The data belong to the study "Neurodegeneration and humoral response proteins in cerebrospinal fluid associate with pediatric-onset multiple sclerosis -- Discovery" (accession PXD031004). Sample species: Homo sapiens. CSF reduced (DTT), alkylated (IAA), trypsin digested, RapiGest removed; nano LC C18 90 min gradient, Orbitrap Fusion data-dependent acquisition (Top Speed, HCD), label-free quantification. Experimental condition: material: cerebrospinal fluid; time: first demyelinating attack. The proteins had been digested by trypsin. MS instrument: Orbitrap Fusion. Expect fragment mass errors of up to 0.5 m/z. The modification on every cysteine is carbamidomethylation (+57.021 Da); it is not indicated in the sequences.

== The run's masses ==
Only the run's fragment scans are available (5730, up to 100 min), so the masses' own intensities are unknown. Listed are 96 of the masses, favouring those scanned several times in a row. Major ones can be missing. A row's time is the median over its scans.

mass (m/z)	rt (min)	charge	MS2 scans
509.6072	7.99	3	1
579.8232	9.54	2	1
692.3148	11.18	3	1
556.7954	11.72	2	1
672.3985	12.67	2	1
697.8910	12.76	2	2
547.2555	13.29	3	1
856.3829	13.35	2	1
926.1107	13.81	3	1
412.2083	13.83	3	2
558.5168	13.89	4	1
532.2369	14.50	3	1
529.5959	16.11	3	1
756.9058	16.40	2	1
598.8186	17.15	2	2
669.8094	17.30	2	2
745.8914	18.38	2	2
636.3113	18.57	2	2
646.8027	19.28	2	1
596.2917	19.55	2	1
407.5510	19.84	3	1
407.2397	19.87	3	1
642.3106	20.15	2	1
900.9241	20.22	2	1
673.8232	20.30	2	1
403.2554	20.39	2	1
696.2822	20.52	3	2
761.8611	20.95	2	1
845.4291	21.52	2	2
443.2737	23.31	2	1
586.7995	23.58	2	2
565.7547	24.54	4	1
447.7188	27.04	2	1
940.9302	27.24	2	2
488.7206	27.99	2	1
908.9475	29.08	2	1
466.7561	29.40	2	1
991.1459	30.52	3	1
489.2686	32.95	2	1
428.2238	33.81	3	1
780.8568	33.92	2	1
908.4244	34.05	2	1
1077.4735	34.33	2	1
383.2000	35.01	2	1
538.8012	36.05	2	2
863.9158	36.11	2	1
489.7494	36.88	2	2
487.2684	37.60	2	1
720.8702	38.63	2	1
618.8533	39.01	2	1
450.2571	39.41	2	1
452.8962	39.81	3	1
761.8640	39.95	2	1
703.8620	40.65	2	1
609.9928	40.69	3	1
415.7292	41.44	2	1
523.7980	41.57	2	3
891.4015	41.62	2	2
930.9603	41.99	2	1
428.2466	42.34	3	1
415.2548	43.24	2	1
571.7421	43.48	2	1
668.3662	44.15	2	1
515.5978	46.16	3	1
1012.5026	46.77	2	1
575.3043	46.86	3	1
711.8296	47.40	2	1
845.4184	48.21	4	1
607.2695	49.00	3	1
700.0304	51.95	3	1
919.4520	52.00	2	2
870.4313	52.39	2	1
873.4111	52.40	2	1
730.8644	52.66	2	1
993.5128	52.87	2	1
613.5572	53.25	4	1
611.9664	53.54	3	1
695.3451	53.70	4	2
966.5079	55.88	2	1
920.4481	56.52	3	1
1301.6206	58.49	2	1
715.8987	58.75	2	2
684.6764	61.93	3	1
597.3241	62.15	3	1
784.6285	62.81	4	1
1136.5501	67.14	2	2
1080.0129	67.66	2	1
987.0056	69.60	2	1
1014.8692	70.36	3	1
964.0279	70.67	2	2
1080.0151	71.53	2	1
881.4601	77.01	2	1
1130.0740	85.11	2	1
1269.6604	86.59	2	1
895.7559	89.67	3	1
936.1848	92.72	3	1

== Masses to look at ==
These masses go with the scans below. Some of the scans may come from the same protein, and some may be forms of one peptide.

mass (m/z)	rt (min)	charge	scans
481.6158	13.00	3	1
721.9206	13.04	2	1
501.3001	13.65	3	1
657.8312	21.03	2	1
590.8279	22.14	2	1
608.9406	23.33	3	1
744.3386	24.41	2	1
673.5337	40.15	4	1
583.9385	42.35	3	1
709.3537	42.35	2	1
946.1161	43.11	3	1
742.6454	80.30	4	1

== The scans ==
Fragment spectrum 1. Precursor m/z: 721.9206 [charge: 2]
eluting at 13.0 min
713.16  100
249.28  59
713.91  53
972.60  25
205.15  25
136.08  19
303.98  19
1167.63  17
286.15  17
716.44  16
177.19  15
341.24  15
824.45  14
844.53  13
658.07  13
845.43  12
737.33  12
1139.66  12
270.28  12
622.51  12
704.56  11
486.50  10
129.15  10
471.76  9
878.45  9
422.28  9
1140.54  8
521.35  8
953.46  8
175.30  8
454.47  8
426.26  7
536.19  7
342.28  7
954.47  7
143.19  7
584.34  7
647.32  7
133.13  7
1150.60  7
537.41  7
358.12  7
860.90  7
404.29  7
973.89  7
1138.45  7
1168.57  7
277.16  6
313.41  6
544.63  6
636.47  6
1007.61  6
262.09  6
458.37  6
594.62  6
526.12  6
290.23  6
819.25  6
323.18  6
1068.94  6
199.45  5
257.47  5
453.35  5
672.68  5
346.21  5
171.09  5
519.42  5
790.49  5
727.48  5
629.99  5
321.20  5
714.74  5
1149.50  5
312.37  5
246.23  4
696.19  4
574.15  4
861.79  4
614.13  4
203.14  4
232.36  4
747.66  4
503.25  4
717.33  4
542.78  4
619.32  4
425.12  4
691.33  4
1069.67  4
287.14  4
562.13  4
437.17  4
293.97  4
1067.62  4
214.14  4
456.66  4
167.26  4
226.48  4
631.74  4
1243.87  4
Matched peaks: y1+ at 175.30 | y2+ at 246.23 | b3-NH3+ at 270.28 | b4-NH3+ at 341.24 | b4+ at 358.12 | b5-H2O+ at 453.35 | y4+ at 458.37 | y11++ at 622.51 | y12++ at 658.07 | parent-H2O++ at 713.16 | y6+ at 716.44 | y6+ isotope at 717.33 | b7+ at 727.48 | y7+ at 844.53 | y8+ at 972.60 | y9-H2O+ at 1067.62 | y10-NH3+ at 1139.66 | y10-NH3+ isotope at 1140.54 | y11+ at 1243.87
Assignment: QASAIKKEELVAR
Chance of being right: 0.99
From: Secretogranin-1 (CHGB, P05060)

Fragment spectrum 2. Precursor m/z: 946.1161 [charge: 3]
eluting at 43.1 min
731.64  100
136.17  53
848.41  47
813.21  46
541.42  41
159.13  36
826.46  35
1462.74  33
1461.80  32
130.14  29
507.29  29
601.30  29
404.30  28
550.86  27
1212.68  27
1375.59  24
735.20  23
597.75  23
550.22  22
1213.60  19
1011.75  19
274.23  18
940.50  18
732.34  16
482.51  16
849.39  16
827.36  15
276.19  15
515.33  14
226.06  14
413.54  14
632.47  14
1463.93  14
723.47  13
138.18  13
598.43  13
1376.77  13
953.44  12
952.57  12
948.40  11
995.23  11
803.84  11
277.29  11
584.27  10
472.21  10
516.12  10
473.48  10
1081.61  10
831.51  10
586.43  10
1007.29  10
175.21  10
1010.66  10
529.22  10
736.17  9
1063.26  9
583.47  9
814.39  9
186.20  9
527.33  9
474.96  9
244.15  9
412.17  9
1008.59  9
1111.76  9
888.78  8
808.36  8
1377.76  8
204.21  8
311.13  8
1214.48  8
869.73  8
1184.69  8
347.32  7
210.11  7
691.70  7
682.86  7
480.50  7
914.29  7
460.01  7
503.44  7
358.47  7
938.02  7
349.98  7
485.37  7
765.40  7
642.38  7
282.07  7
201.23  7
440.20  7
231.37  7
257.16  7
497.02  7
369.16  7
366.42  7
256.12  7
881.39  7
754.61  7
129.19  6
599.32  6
Matched peaks: imm. Y at 136.17 | imm. W at 159.13 | y1+ at 175.21 | y2+ at 276.19 | y3+ at 404.30 | b4+ at 472.21 | y4-H2O+ at 485.37 | y4+ at 503.44 | b9++ at 550.22 | b5-NH3+ at 584.27 | b5+ at 601.30 | y5+ at 632.47 | y12++ at 682.86 | y13++ at 731.64 | b7-H2O+ at 808.36 | y14++ at 813.21 | b7+ at 826.46 | b7+ isotope at 827.36 | y7+ at 848.41 | y7+ isotope at 849.39 | y15++ at 869.73 | b15++ at 881.39 | parent-H2O+++ at 940.50 | b17++ at 995.23 | b9-H2O+ at 1081.61 | a10+ at 1184.69 | b10+ at 1212.68 | b10+ isotope at 1213.60 | b11+ at 1375.59 | b11+ isotope at 1376.77 | y13+ at 1461.80 | y13+ isotope at 1462.74
Assignment: ERADEPQWSLYPSDSQVSEEVKTR
Chance of being right: 0.99
From: Secretogranin-1 (CHGB, P05060)

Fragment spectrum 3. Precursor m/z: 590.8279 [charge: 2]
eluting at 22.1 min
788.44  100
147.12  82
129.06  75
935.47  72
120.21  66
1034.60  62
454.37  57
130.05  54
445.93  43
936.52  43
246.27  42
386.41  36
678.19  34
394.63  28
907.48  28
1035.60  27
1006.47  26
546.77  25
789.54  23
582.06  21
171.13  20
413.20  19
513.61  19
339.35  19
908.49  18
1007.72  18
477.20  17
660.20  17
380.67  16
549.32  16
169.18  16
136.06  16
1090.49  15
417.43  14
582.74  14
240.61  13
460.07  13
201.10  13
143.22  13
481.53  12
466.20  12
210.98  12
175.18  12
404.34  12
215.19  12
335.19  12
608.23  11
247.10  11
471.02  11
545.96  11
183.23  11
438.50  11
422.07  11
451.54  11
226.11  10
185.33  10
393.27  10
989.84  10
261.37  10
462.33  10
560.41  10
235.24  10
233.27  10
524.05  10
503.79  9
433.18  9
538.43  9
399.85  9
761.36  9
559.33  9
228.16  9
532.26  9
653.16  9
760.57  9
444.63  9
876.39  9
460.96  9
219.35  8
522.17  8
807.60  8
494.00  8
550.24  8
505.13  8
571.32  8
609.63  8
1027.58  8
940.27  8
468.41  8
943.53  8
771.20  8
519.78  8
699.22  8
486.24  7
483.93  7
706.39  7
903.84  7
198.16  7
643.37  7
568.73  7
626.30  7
Matched peaks: y1-H2O+ at 129.06 | y1+ at 147.12 | y2-H2O+ at 228.16 | a2+ at 233.27 | y2+ at 246.27 | y4++ or b2+ at 261.37 | y3+ at 393.27 | b3+ at 417.43 | b7++ at 468.41 | parent-H2O++ at 582.06 | b5-NH3+ at 643.37 | b6+ at 788.44 | b6+ isotope at 789.54 | b7+ at 935.47 | b7+ isotope at 936.52 | b8+ at 1034.60 | b8+ isotope at 1035.60
Assignment: FIRENQFVK
Chance of being right: 0.99
From: Ephrin type-A receptor 4 (EPHA4, P54764)

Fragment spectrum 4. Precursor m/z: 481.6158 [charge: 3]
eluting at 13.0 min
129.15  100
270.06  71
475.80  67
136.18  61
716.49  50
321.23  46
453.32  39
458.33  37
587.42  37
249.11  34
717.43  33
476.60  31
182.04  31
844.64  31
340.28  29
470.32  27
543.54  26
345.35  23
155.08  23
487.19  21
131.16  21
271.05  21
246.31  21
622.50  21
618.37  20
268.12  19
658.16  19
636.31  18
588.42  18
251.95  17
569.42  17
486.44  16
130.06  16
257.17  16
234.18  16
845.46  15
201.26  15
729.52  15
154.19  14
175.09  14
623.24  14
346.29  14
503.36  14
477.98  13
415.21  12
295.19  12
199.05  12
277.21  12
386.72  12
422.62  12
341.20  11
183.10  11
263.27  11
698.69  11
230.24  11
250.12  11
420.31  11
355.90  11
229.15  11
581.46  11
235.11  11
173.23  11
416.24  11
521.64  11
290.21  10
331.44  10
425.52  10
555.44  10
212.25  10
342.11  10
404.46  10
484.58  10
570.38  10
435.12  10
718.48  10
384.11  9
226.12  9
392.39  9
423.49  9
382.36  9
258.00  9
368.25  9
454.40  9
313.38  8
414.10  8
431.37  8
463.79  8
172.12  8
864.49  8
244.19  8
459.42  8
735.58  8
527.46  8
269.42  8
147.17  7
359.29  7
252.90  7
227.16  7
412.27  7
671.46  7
The same neutral mass as scan 1, at another charge and at about the same time. The peaks in common include that scan's y2+, y4+, y6+, y7+, y11++ and y12++.
Matched peaks: y2+ at 246.31 | b4-H2O+ at 340.28 | y3+ at 345.35 | b5-H2O+ at 453.32 | b5-H2O+ isotope at 454.40 | y4+ at 458.33 | y4+ isotope at 459.42 | parent-H2O+++ at 475.80 | y9++ at 543.54 | y5-H2O+ at 569.42 | y5+ at 587.42 | y5+ isotope at 588.42 | y11++ at 622.50 | y12++ at 658.16 | y6+ at 716.49 | y7+ at 844.64 | y7+ isotope at 845.46
Assignment: QASAIKKEELVAR
Chance of being right: 0.99
From: Secretogranin-1 (CHGB, P05060)

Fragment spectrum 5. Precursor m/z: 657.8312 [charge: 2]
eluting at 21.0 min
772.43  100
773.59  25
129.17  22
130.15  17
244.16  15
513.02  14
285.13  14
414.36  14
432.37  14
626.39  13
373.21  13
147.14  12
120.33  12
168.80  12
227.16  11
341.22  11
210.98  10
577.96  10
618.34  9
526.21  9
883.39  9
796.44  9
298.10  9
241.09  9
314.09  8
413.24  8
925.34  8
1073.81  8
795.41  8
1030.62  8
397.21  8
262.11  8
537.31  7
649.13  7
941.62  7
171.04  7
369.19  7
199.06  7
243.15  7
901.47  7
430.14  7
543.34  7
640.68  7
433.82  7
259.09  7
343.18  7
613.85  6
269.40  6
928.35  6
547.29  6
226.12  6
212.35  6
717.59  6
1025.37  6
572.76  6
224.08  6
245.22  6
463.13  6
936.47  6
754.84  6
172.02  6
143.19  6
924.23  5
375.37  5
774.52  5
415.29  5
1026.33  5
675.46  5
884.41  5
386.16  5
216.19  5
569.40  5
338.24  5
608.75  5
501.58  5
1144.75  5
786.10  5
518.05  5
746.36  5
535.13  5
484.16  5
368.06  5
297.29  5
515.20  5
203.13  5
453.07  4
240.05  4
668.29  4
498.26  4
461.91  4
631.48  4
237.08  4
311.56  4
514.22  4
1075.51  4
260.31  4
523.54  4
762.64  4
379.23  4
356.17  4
Matched peaks: y2-H2O+ at 244.16 | y2+ at 262.11 | y3+ at 375.37 | y4-H2O+ at 414.36 | y4+ at 432.37 | y5+ at 547.29 | b4+ at 569.40 | y6+ at 618.34 | b5+ at 626.39 | y8+ at 746.36 | b8+ at 883.39 | b8+ isotope at 884.41
Assignment: ERPWGAADGLSR
Chance of being right: 0.99
From: Sortilin (SORT1, Q99523)

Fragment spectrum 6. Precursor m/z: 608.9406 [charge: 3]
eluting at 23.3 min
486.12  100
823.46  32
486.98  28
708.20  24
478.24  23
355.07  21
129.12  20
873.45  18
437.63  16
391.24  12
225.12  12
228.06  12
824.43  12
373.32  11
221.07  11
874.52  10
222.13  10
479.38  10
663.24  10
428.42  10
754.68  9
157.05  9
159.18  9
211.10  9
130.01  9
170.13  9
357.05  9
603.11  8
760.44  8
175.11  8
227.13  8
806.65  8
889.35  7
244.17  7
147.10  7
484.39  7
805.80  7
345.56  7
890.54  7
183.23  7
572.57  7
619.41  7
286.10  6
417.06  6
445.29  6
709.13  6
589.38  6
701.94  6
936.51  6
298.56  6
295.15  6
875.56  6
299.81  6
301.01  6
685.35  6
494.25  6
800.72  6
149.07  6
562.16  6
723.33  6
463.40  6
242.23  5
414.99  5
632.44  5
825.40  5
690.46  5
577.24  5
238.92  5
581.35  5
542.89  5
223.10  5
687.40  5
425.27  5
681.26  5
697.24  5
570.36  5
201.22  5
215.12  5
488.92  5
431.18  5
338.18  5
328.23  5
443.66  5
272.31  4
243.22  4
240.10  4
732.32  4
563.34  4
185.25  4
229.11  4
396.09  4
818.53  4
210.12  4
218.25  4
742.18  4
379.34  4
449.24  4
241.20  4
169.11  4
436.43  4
Matched peaks: y1-H2O+ at 157.05 | imm. W at 159.18 | y1+ at 175.11 | y3+ at 391.24 | y4+ at 478.24 | y4+ isotope at 479.38 | parent-H2O+++ at 603.11 | y6+ at 708.20 | y6+ isotope at 709.13 | y13++ at 754.68 | y7+ at 823.46 | y7+ isotope at 824.43 | b7+ at 889.35 | y8+ at 936.51
Assignment: WMKNEEALDTESSER
Chance of being right: 0.99
From: Neogenin (NEO1, Q92859)

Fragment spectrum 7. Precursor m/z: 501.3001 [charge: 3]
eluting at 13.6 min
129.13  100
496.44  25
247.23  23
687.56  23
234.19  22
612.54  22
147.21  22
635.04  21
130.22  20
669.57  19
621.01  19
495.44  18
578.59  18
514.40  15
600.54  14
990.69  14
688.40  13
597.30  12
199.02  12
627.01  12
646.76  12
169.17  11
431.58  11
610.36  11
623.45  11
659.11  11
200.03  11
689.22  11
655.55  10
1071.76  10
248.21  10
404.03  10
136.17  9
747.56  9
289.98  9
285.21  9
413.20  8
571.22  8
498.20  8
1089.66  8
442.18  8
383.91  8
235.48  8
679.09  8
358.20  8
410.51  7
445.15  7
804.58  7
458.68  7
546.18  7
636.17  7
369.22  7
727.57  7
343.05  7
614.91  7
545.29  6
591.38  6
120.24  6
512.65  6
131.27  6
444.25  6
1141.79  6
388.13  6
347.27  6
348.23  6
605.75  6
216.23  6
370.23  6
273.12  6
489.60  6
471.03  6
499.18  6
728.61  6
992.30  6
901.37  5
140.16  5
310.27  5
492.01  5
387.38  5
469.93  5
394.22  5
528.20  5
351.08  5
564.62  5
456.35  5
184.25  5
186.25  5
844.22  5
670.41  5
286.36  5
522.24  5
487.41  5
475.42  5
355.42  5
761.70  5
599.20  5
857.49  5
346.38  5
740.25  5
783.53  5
Matched peaks: imm. F at 120.24 | y1-H2O+ at 129.13 | y1+ at 147.21 | b2-NH3+ at 169.17 | b2+ at 186.25 | y2-H2O+ at 216.23 | y2+ at 234.19 | b3+ at 285.21 | y3+ at 347.27 | b4+ at 413.20 | y7++ at 431.58 | b8++ at 456.35 | b10++ at 578.59 | y5+ at 591.38 | y10-H2O++ at 600.54 | b6-H2O+ at 623.45 | b11++ at 635.04 | y11++ at 659.11 | b12-H2O++ at 669.57 | y12++ at 687.56 | y6+ at 747.56 | y8+ at 990.69 | y9+ at 1089.66
Assignment: KGVKVENRPFLSK
Chance of being right: 0.99
From: Neurotrimin (NTM, Q9P121)

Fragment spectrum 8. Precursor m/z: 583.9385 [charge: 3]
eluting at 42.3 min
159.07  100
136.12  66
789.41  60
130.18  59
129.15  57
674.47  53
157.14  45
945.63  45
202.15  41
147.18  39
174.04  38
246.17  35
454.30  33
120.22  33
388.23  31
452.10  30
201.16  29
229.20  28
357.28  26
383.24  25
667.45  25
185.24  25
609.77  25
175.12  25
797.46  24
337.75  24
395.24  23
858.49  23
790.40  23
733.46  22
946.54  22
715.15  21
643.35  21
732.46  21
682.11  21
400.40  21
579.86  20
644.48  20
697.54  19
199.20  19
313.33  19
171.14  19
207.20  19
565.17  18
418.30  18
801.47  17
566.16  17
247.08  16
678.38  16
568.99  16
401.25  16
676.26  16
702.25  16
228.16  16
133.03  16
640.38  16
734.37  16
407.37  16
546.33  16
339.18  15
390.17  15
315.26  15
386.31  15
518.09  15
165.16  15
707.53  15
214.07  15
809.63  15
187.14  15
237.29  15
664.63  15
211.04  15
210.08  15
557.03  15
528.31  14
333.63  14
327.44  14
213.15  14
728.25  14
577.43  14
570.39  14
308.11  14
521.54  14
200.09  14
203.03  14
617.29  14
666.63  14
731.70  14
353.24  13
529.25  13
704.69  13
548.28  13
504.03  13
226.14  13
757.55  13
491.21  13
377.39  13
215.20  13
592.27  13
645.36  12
Matched peaks: y1-H2O+ at 129.15 | y1-NH3+ at 130.18 | imm. Y at 136.12 | y1+ at 147.18 | imm. W at 159.07 | a2+ at 174.04 | b2+ at 202.15 | y2-NH3+ at 229.20 | y2+ at 246.17 | y3+ at 383.24 | b3+ at 388.23 | y4+ at 454.30 | y6+ at 674.47 | y13++ at 682.11 | y7+ at 789.41 | y7+ isotope at 790.40 | y9+ at 945.63 | y9+ isotope at 946.54
Assignment: NSWGSSWGVDGYAHVK
Chance of being right: 0.99
From: Cathepsin O (CTSO, P43234)

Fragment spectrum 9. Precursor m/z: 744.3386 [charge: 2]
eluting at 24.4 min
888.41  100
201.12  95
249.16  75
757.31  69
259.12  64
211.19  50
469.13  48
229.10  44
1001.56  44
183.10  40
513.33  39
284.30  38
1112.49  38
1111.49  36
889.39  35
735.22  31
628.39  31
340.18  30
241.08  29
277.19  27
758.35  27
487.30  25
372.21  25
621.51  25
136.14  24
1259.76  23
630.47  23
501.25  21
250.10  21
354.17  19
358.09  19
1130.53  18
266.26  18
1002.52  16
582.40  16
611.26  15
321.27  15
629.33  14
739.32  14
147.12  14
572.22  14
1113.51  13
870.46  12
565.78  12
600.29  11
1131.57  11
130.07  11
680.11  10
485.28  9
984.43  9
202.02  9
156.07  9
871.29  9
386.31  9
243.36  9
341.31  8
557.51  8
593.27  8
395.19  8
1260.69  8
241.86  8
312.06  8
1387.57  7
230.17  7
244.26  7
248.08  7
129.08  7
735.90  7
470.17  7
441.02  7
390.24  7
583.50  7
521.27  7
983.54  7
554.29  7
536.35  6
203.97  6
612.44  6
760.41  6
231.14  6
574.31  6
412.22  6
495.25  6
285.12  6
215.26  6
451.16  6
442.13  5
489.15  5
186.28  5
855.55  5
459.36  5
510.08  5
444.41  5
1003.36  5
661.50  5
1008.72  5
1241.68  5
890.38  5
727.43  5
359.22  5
Matched peaks: y1-H2O+ at 129.08 | y1-NH3+ at 130.07 | y1+ at 147.12 | a2+ at 201.12 | b2-H2O+ at 211.19 | b2+ at 229.10 | y2-H2O+ at 266.26 | y2+ at 284.30 | b3-H2O+ at 340.18 | b3+ at 358.09 | b3+ isotope at 359.22 | y3-NH3+ at 395.19 | y3+ at 412.22 | a4+ at 459.36 | b4+ at 487.30 | y4-H2O+ at 495.25 | y8++ at 501.25 | y4+ at 513.33 | y9++ at 565.78 | b5-H2O+ at 582.40 | b5-H2O+ isotope at 583.50 | b5+ at 600.29 | y5-NH3+ at 611.26 | y5-NH3+ isotope at 612.44 | y10-H2O++ at 621.51 | y5+ at 628.39 | y5+ isotope at 629.33 | y10++ at 630.47 | y11++ at 680.11 | parent-H2O++ at 735.22 | y6-H2O+ at 739.32 | y6+ at 757.31 | y6+ isotope at 758.35 | y7-H2O+ at 870.46 | y7+ at 888.41 | y7+ isotope at 889.39 | y8-H2O+ at 983.54 | y8-NH3+ at 984.43 | y8+ at 1001.56 | y8+ isotope at 1002.52 | y9+ at 1130.53 | y9+ isotope at 1131.57 | y10-H2O+ at 1241.68 | y10+ at 1259.76 | y10+ isotope at 1260.69
Assignment: EVEELMEDTQHK
Chance of being right: 0.99
From: Dickkopf-related protein 3 (DKK3, Q9UBP4)

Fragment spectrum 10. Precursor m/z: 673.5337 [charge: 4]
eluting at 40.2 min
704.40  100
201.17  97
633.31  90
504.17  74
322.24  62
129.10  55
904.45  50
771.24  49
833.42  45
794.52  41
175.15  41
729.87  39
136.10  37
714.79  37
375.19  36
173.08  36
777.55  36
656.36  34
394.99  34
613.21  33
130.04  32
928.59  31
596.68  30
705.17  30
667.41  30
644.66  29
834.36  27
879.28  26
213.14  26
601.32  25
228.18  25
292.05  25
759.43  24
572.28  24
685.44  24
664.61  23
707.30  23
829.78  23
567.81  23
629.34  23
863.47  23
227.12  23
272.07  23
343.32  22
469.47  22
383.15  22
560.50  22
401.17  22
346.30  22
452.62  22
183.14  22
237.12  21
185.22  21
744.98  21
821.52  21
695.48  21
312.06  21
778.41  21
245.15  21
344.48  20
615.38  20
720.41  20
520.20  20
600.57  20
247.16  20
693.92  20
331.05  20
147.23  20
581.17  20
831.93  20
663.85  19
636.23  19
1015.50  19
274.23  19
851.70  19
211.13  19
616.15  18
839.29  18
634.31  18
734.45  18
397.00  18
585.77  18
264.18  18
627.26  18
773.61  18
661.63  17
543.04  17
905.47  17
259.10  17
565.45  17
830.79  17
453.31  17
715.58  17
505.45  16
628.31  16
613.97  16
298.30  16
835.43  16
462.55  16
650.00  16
Matched peaks: y1+ at 175.15 | b7++ at 343.32 | y3+ at 375.19 | y4+ at 504.17 | y5+ at 633.31 | y5+ isotope at 634.31 | b7+ or b13-H2O++ at 685.44 | y6+ at 704.40 | b14++ at 729.87 | b15++ at 794.52 | b16++ at 829.78 | y7+ at 833.42 | y7+ isotope at 834.36 | y8+ at 904.45 | y8+ isotope at 905.47 | y9-H2O+ at 1015.50
Assignment: GGEERVGEEDEEAAEAEAEAEEAER
Chance of being right: 0.99
From: Neurosecretory protein VGF (VGF, O15240)

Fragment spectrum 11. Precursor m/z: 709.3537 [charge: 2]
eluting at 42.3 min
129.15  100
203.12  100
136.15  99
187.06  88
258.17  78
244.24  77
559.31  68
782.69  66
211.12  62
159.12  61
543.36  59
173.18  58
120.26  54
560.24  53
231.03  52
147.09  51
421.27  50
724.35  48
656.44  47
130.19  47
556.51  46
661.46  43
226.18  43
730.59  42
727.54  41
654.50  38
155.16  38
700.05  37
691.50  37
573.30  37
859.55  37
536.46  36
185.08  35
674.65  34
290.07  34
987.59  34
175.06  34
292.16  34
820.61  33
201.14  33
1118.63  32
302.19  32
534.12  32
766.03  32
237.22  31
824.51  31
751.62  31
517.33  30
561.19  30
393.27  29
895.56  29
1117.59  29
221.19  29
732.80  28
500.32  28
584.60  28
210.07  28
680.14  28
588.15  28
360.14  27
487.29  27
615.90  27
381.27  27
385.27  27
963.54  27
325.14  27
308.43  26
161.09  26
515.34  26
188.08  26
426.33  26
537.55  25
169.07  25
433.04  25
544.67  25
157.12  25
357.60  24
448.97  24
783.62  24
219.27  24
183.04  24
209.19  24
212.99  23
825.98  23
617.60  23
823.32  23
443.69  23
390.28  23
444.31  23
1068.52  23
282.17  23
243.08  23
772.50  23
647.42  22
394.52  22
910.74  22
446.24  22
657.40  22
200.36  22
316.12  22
Matched peaks: y2+ at 161.09 | a2+ at 173.18 | b2+ at 201.14 | y3+ at 258.17 | b3+ at 302.19 | y5+ at 543.36 | y6+ at 656.44 | y6+ isotope at 657.40 | y7+ at 727.54 | y9+ at 987.59
Assignment: SLTEEMALREPAA
Chance of being right: 0.90
From: Dickkopf-related protein 3 (DKK3, Q9UBP4)

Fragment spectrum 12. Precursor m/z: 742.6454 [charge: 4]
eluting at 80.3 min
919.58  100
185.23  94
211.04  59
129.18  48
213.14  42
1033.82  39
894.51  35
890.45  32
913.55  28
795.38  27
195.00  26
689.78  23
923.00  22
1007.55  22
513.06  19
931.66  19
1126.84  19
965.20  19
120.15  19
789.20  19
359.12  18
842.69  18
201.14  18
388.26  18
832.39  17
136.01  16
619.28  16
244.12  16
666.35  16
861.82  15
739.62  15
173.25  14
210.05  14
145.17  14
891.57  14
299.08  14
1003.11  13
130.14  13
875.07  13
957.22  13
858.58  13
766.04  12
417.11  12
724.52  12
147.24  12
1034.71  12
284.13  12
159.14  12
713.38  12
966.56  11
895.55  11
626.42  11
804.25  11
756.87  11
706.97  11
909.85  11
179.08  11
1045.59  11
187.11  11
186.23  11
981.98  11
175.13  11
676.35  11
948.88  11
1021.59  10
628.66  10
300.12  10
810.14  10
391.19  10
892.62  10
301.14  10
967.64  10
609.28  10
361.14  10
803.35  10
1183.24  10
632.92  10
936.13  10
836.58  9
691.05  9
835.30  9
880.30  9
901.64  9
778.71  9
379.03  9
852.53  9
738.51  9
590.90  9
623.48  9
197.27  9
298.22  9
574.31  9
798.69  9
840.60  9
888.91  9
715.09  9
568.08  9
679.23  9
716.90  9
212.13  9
Matched peaks: imm. Y at 136.01 | imm. W at 159.14 | y1+ at 175.13 | a2+ at 185.23 | b2+ at 213.14 | y5+ at 666.35 | y6+ at 795.38 | b8+ at 803.35 | b15++ at 852.53 | y22+++ at 890.45 | y7+ at 894.51 | y7+ isotope at 895.55 | y23+++ at 919.58 | y15++ at 965.20 | y8+ at 1007.55 | y16++ at 1033.82 | y18++ at 1126.84 | y19++ at 1183.24
Assignment: VLSSSEISVHWEHVLEKIVESYQIR
Chance of being right: 0.99
From: Contactin-1 (CNTN1, Q12860)

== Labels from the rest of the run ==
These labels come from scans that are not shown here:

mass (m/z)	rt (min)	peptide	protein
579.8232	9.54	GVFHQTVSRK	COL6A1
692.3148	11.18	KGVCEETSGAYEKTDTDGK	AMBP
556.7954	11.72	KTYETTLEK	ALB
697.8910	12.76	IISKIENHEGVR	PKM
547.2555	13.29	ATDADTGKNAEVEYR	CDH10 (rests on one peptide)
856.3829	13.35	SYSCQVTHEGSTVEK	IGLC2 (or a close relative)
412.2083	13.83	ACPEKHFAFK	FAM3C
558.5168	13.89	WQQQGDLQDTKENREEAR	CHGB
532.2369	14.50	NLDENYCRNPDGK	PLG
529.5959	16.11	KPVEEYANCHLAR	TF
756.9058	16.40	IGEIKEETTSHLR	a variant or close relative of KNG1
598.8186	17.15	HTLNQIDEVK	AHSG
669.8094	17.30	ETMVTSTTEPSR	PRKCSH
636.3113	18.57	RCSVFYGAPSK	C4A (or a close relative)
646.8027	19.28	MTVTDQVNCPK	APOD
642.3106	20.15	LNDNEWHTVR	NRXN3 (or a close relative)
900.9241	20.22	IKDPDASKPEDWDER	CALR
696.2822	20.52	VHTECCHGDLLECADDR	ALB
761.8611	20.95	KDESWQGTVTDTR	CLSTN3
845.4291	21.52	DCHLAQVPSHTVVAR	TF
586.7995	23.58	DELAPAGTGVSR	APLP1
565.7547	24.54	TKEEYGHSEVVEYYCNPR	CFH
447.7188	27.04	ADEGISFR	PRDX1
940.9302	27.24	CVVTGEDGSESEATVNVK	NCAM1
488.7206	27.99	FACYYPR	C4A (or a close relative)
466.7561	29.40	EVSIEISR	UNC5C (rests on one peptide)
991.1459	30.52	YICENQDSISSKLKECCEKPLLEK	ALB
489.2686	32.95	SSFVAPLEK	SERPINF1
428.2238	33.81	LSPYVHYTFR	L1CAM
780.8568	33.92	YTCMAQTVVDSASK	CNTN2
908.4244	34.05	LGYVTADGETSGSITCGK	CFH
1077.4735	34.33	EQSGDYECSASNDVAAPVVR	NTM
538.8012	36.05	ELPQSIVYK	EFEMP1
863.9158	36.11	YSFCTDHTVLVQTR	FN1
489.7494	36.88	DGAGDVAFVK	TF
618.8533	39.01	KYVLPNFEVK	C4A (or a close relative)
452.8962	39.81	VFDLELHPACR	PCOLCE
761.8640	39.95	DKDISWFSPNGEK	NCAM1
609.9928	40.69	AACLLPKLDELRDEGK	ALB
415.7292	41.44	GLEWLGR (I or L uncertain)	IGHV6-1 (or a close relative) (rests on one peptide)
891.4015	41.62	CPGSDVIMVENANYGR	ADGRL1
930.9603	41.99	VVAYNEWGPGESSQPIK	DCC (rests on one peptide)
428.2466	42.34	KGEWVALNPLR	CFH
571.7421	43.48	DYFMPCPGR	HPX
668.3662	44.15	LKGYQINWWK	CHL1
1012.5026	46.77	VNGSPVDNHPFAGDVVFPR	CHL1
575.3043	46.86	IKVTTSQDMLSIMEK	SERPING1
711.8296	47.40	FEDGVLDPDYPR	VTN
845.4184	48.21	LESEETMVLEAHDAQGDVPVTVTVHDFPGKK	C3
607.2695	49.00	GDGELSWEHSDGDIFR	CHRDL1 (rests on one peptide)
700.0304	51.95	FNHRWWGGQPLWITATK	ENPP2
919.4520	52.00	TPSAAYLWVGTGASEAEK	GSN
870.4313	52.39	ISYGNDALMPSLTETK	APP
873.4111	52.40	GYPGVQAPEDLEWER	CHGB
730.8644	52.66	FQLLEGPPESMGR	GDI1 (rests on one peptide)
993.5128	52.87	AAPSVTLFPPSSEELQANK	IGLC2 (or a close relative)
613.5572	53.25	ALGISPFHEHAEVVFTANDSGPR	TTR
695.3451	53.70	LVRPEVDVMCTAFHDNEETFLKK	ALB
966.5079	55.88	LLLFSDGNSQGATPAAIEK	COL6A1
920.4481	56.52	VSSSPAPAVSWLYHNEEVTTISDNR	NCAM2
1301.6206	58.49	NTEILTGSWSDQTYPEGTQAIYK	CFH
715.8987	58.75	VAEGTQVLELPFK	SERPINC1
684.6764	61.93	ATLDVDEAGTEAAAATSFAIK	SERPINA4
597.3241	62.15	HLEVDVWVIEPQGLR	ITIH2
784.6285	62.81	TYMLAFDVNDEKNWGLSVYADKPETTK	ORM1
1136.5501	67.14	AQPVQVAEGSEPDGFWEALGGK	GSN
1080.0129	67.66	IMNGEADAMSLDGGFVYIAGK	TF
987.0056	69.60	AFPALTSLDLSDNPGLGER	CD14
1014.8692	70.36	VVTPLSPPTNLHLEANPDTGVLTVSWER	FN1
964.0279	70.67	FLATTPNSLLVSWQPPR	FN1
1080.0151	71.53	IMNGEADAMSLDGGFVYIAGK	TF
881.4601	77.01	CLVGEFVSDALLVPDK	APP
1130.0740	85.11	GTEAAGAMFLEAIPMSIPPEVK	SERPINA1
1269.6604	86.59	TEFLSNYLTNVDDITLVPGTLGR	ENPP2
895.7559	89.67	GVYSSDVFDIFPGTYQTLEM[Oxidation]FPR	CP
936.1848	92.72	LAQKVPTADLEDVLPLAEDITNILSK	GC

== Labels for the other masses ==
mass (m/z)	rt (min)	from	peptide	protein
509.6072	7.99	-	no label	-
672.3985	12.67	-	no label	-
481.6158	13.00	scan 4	QASAIKKEELVAR	CHGB
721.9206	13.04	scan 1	QASAIKKEELVAR	CHGB
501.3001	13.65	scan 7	KGVKVENRPFLSK	NTM
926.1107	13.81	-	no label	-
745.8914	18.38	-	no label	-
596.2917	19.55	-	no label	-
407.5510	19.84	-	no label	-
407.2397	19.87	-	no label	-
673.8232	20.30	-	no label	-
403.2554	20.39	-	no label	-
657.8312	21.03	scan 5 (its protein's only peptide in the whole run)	ERPWGAADGLSR	SORT1 (rests on one peptide)
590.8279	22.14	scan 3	FIRENQFVK	EPHA4
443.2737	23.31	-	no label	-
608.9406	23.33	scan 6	WMKNEEALDTESSER	NEO1
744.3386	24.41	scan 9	EVEELMEDTQHK	DKK3
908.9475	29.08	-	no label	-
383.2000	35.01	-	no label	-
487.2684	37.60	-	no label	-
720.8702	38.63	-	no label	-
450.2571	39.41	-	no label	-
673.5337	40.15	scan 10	GGEERVGEEDEEAAEAEAEAEEAER	VGF
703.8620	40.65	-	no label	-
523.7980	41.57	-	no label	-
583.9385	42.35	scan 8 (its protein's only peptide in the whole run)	NSWGSSWGVDGYAHVK	CTSO (rests on one peptide)
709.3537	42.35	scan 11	SLTEEMALREPAA	DKK3
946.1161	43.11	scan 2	ERADEPQWSLYPSDSQVSEEVKTR	CHGB
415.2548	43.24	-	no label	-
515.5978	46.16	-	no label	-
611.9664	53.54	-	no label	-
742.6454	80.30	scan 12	VLSSSEISVHWEHVLEKIVESYQIR	CNTN1

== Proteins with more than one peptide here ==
- Scans 1, 2 and 4: 2 peptides of Secretogranin-1 (CHGB, P05060). These scans cover residues 132-155 and 204-216 of its 677 residues.
- Scans 9 and 11: 2 peptides of Dickkopf-related protein 3 (DKK3, Q9UBP4). These scans cover residues 53-64 and 327-339 of its 350 residues.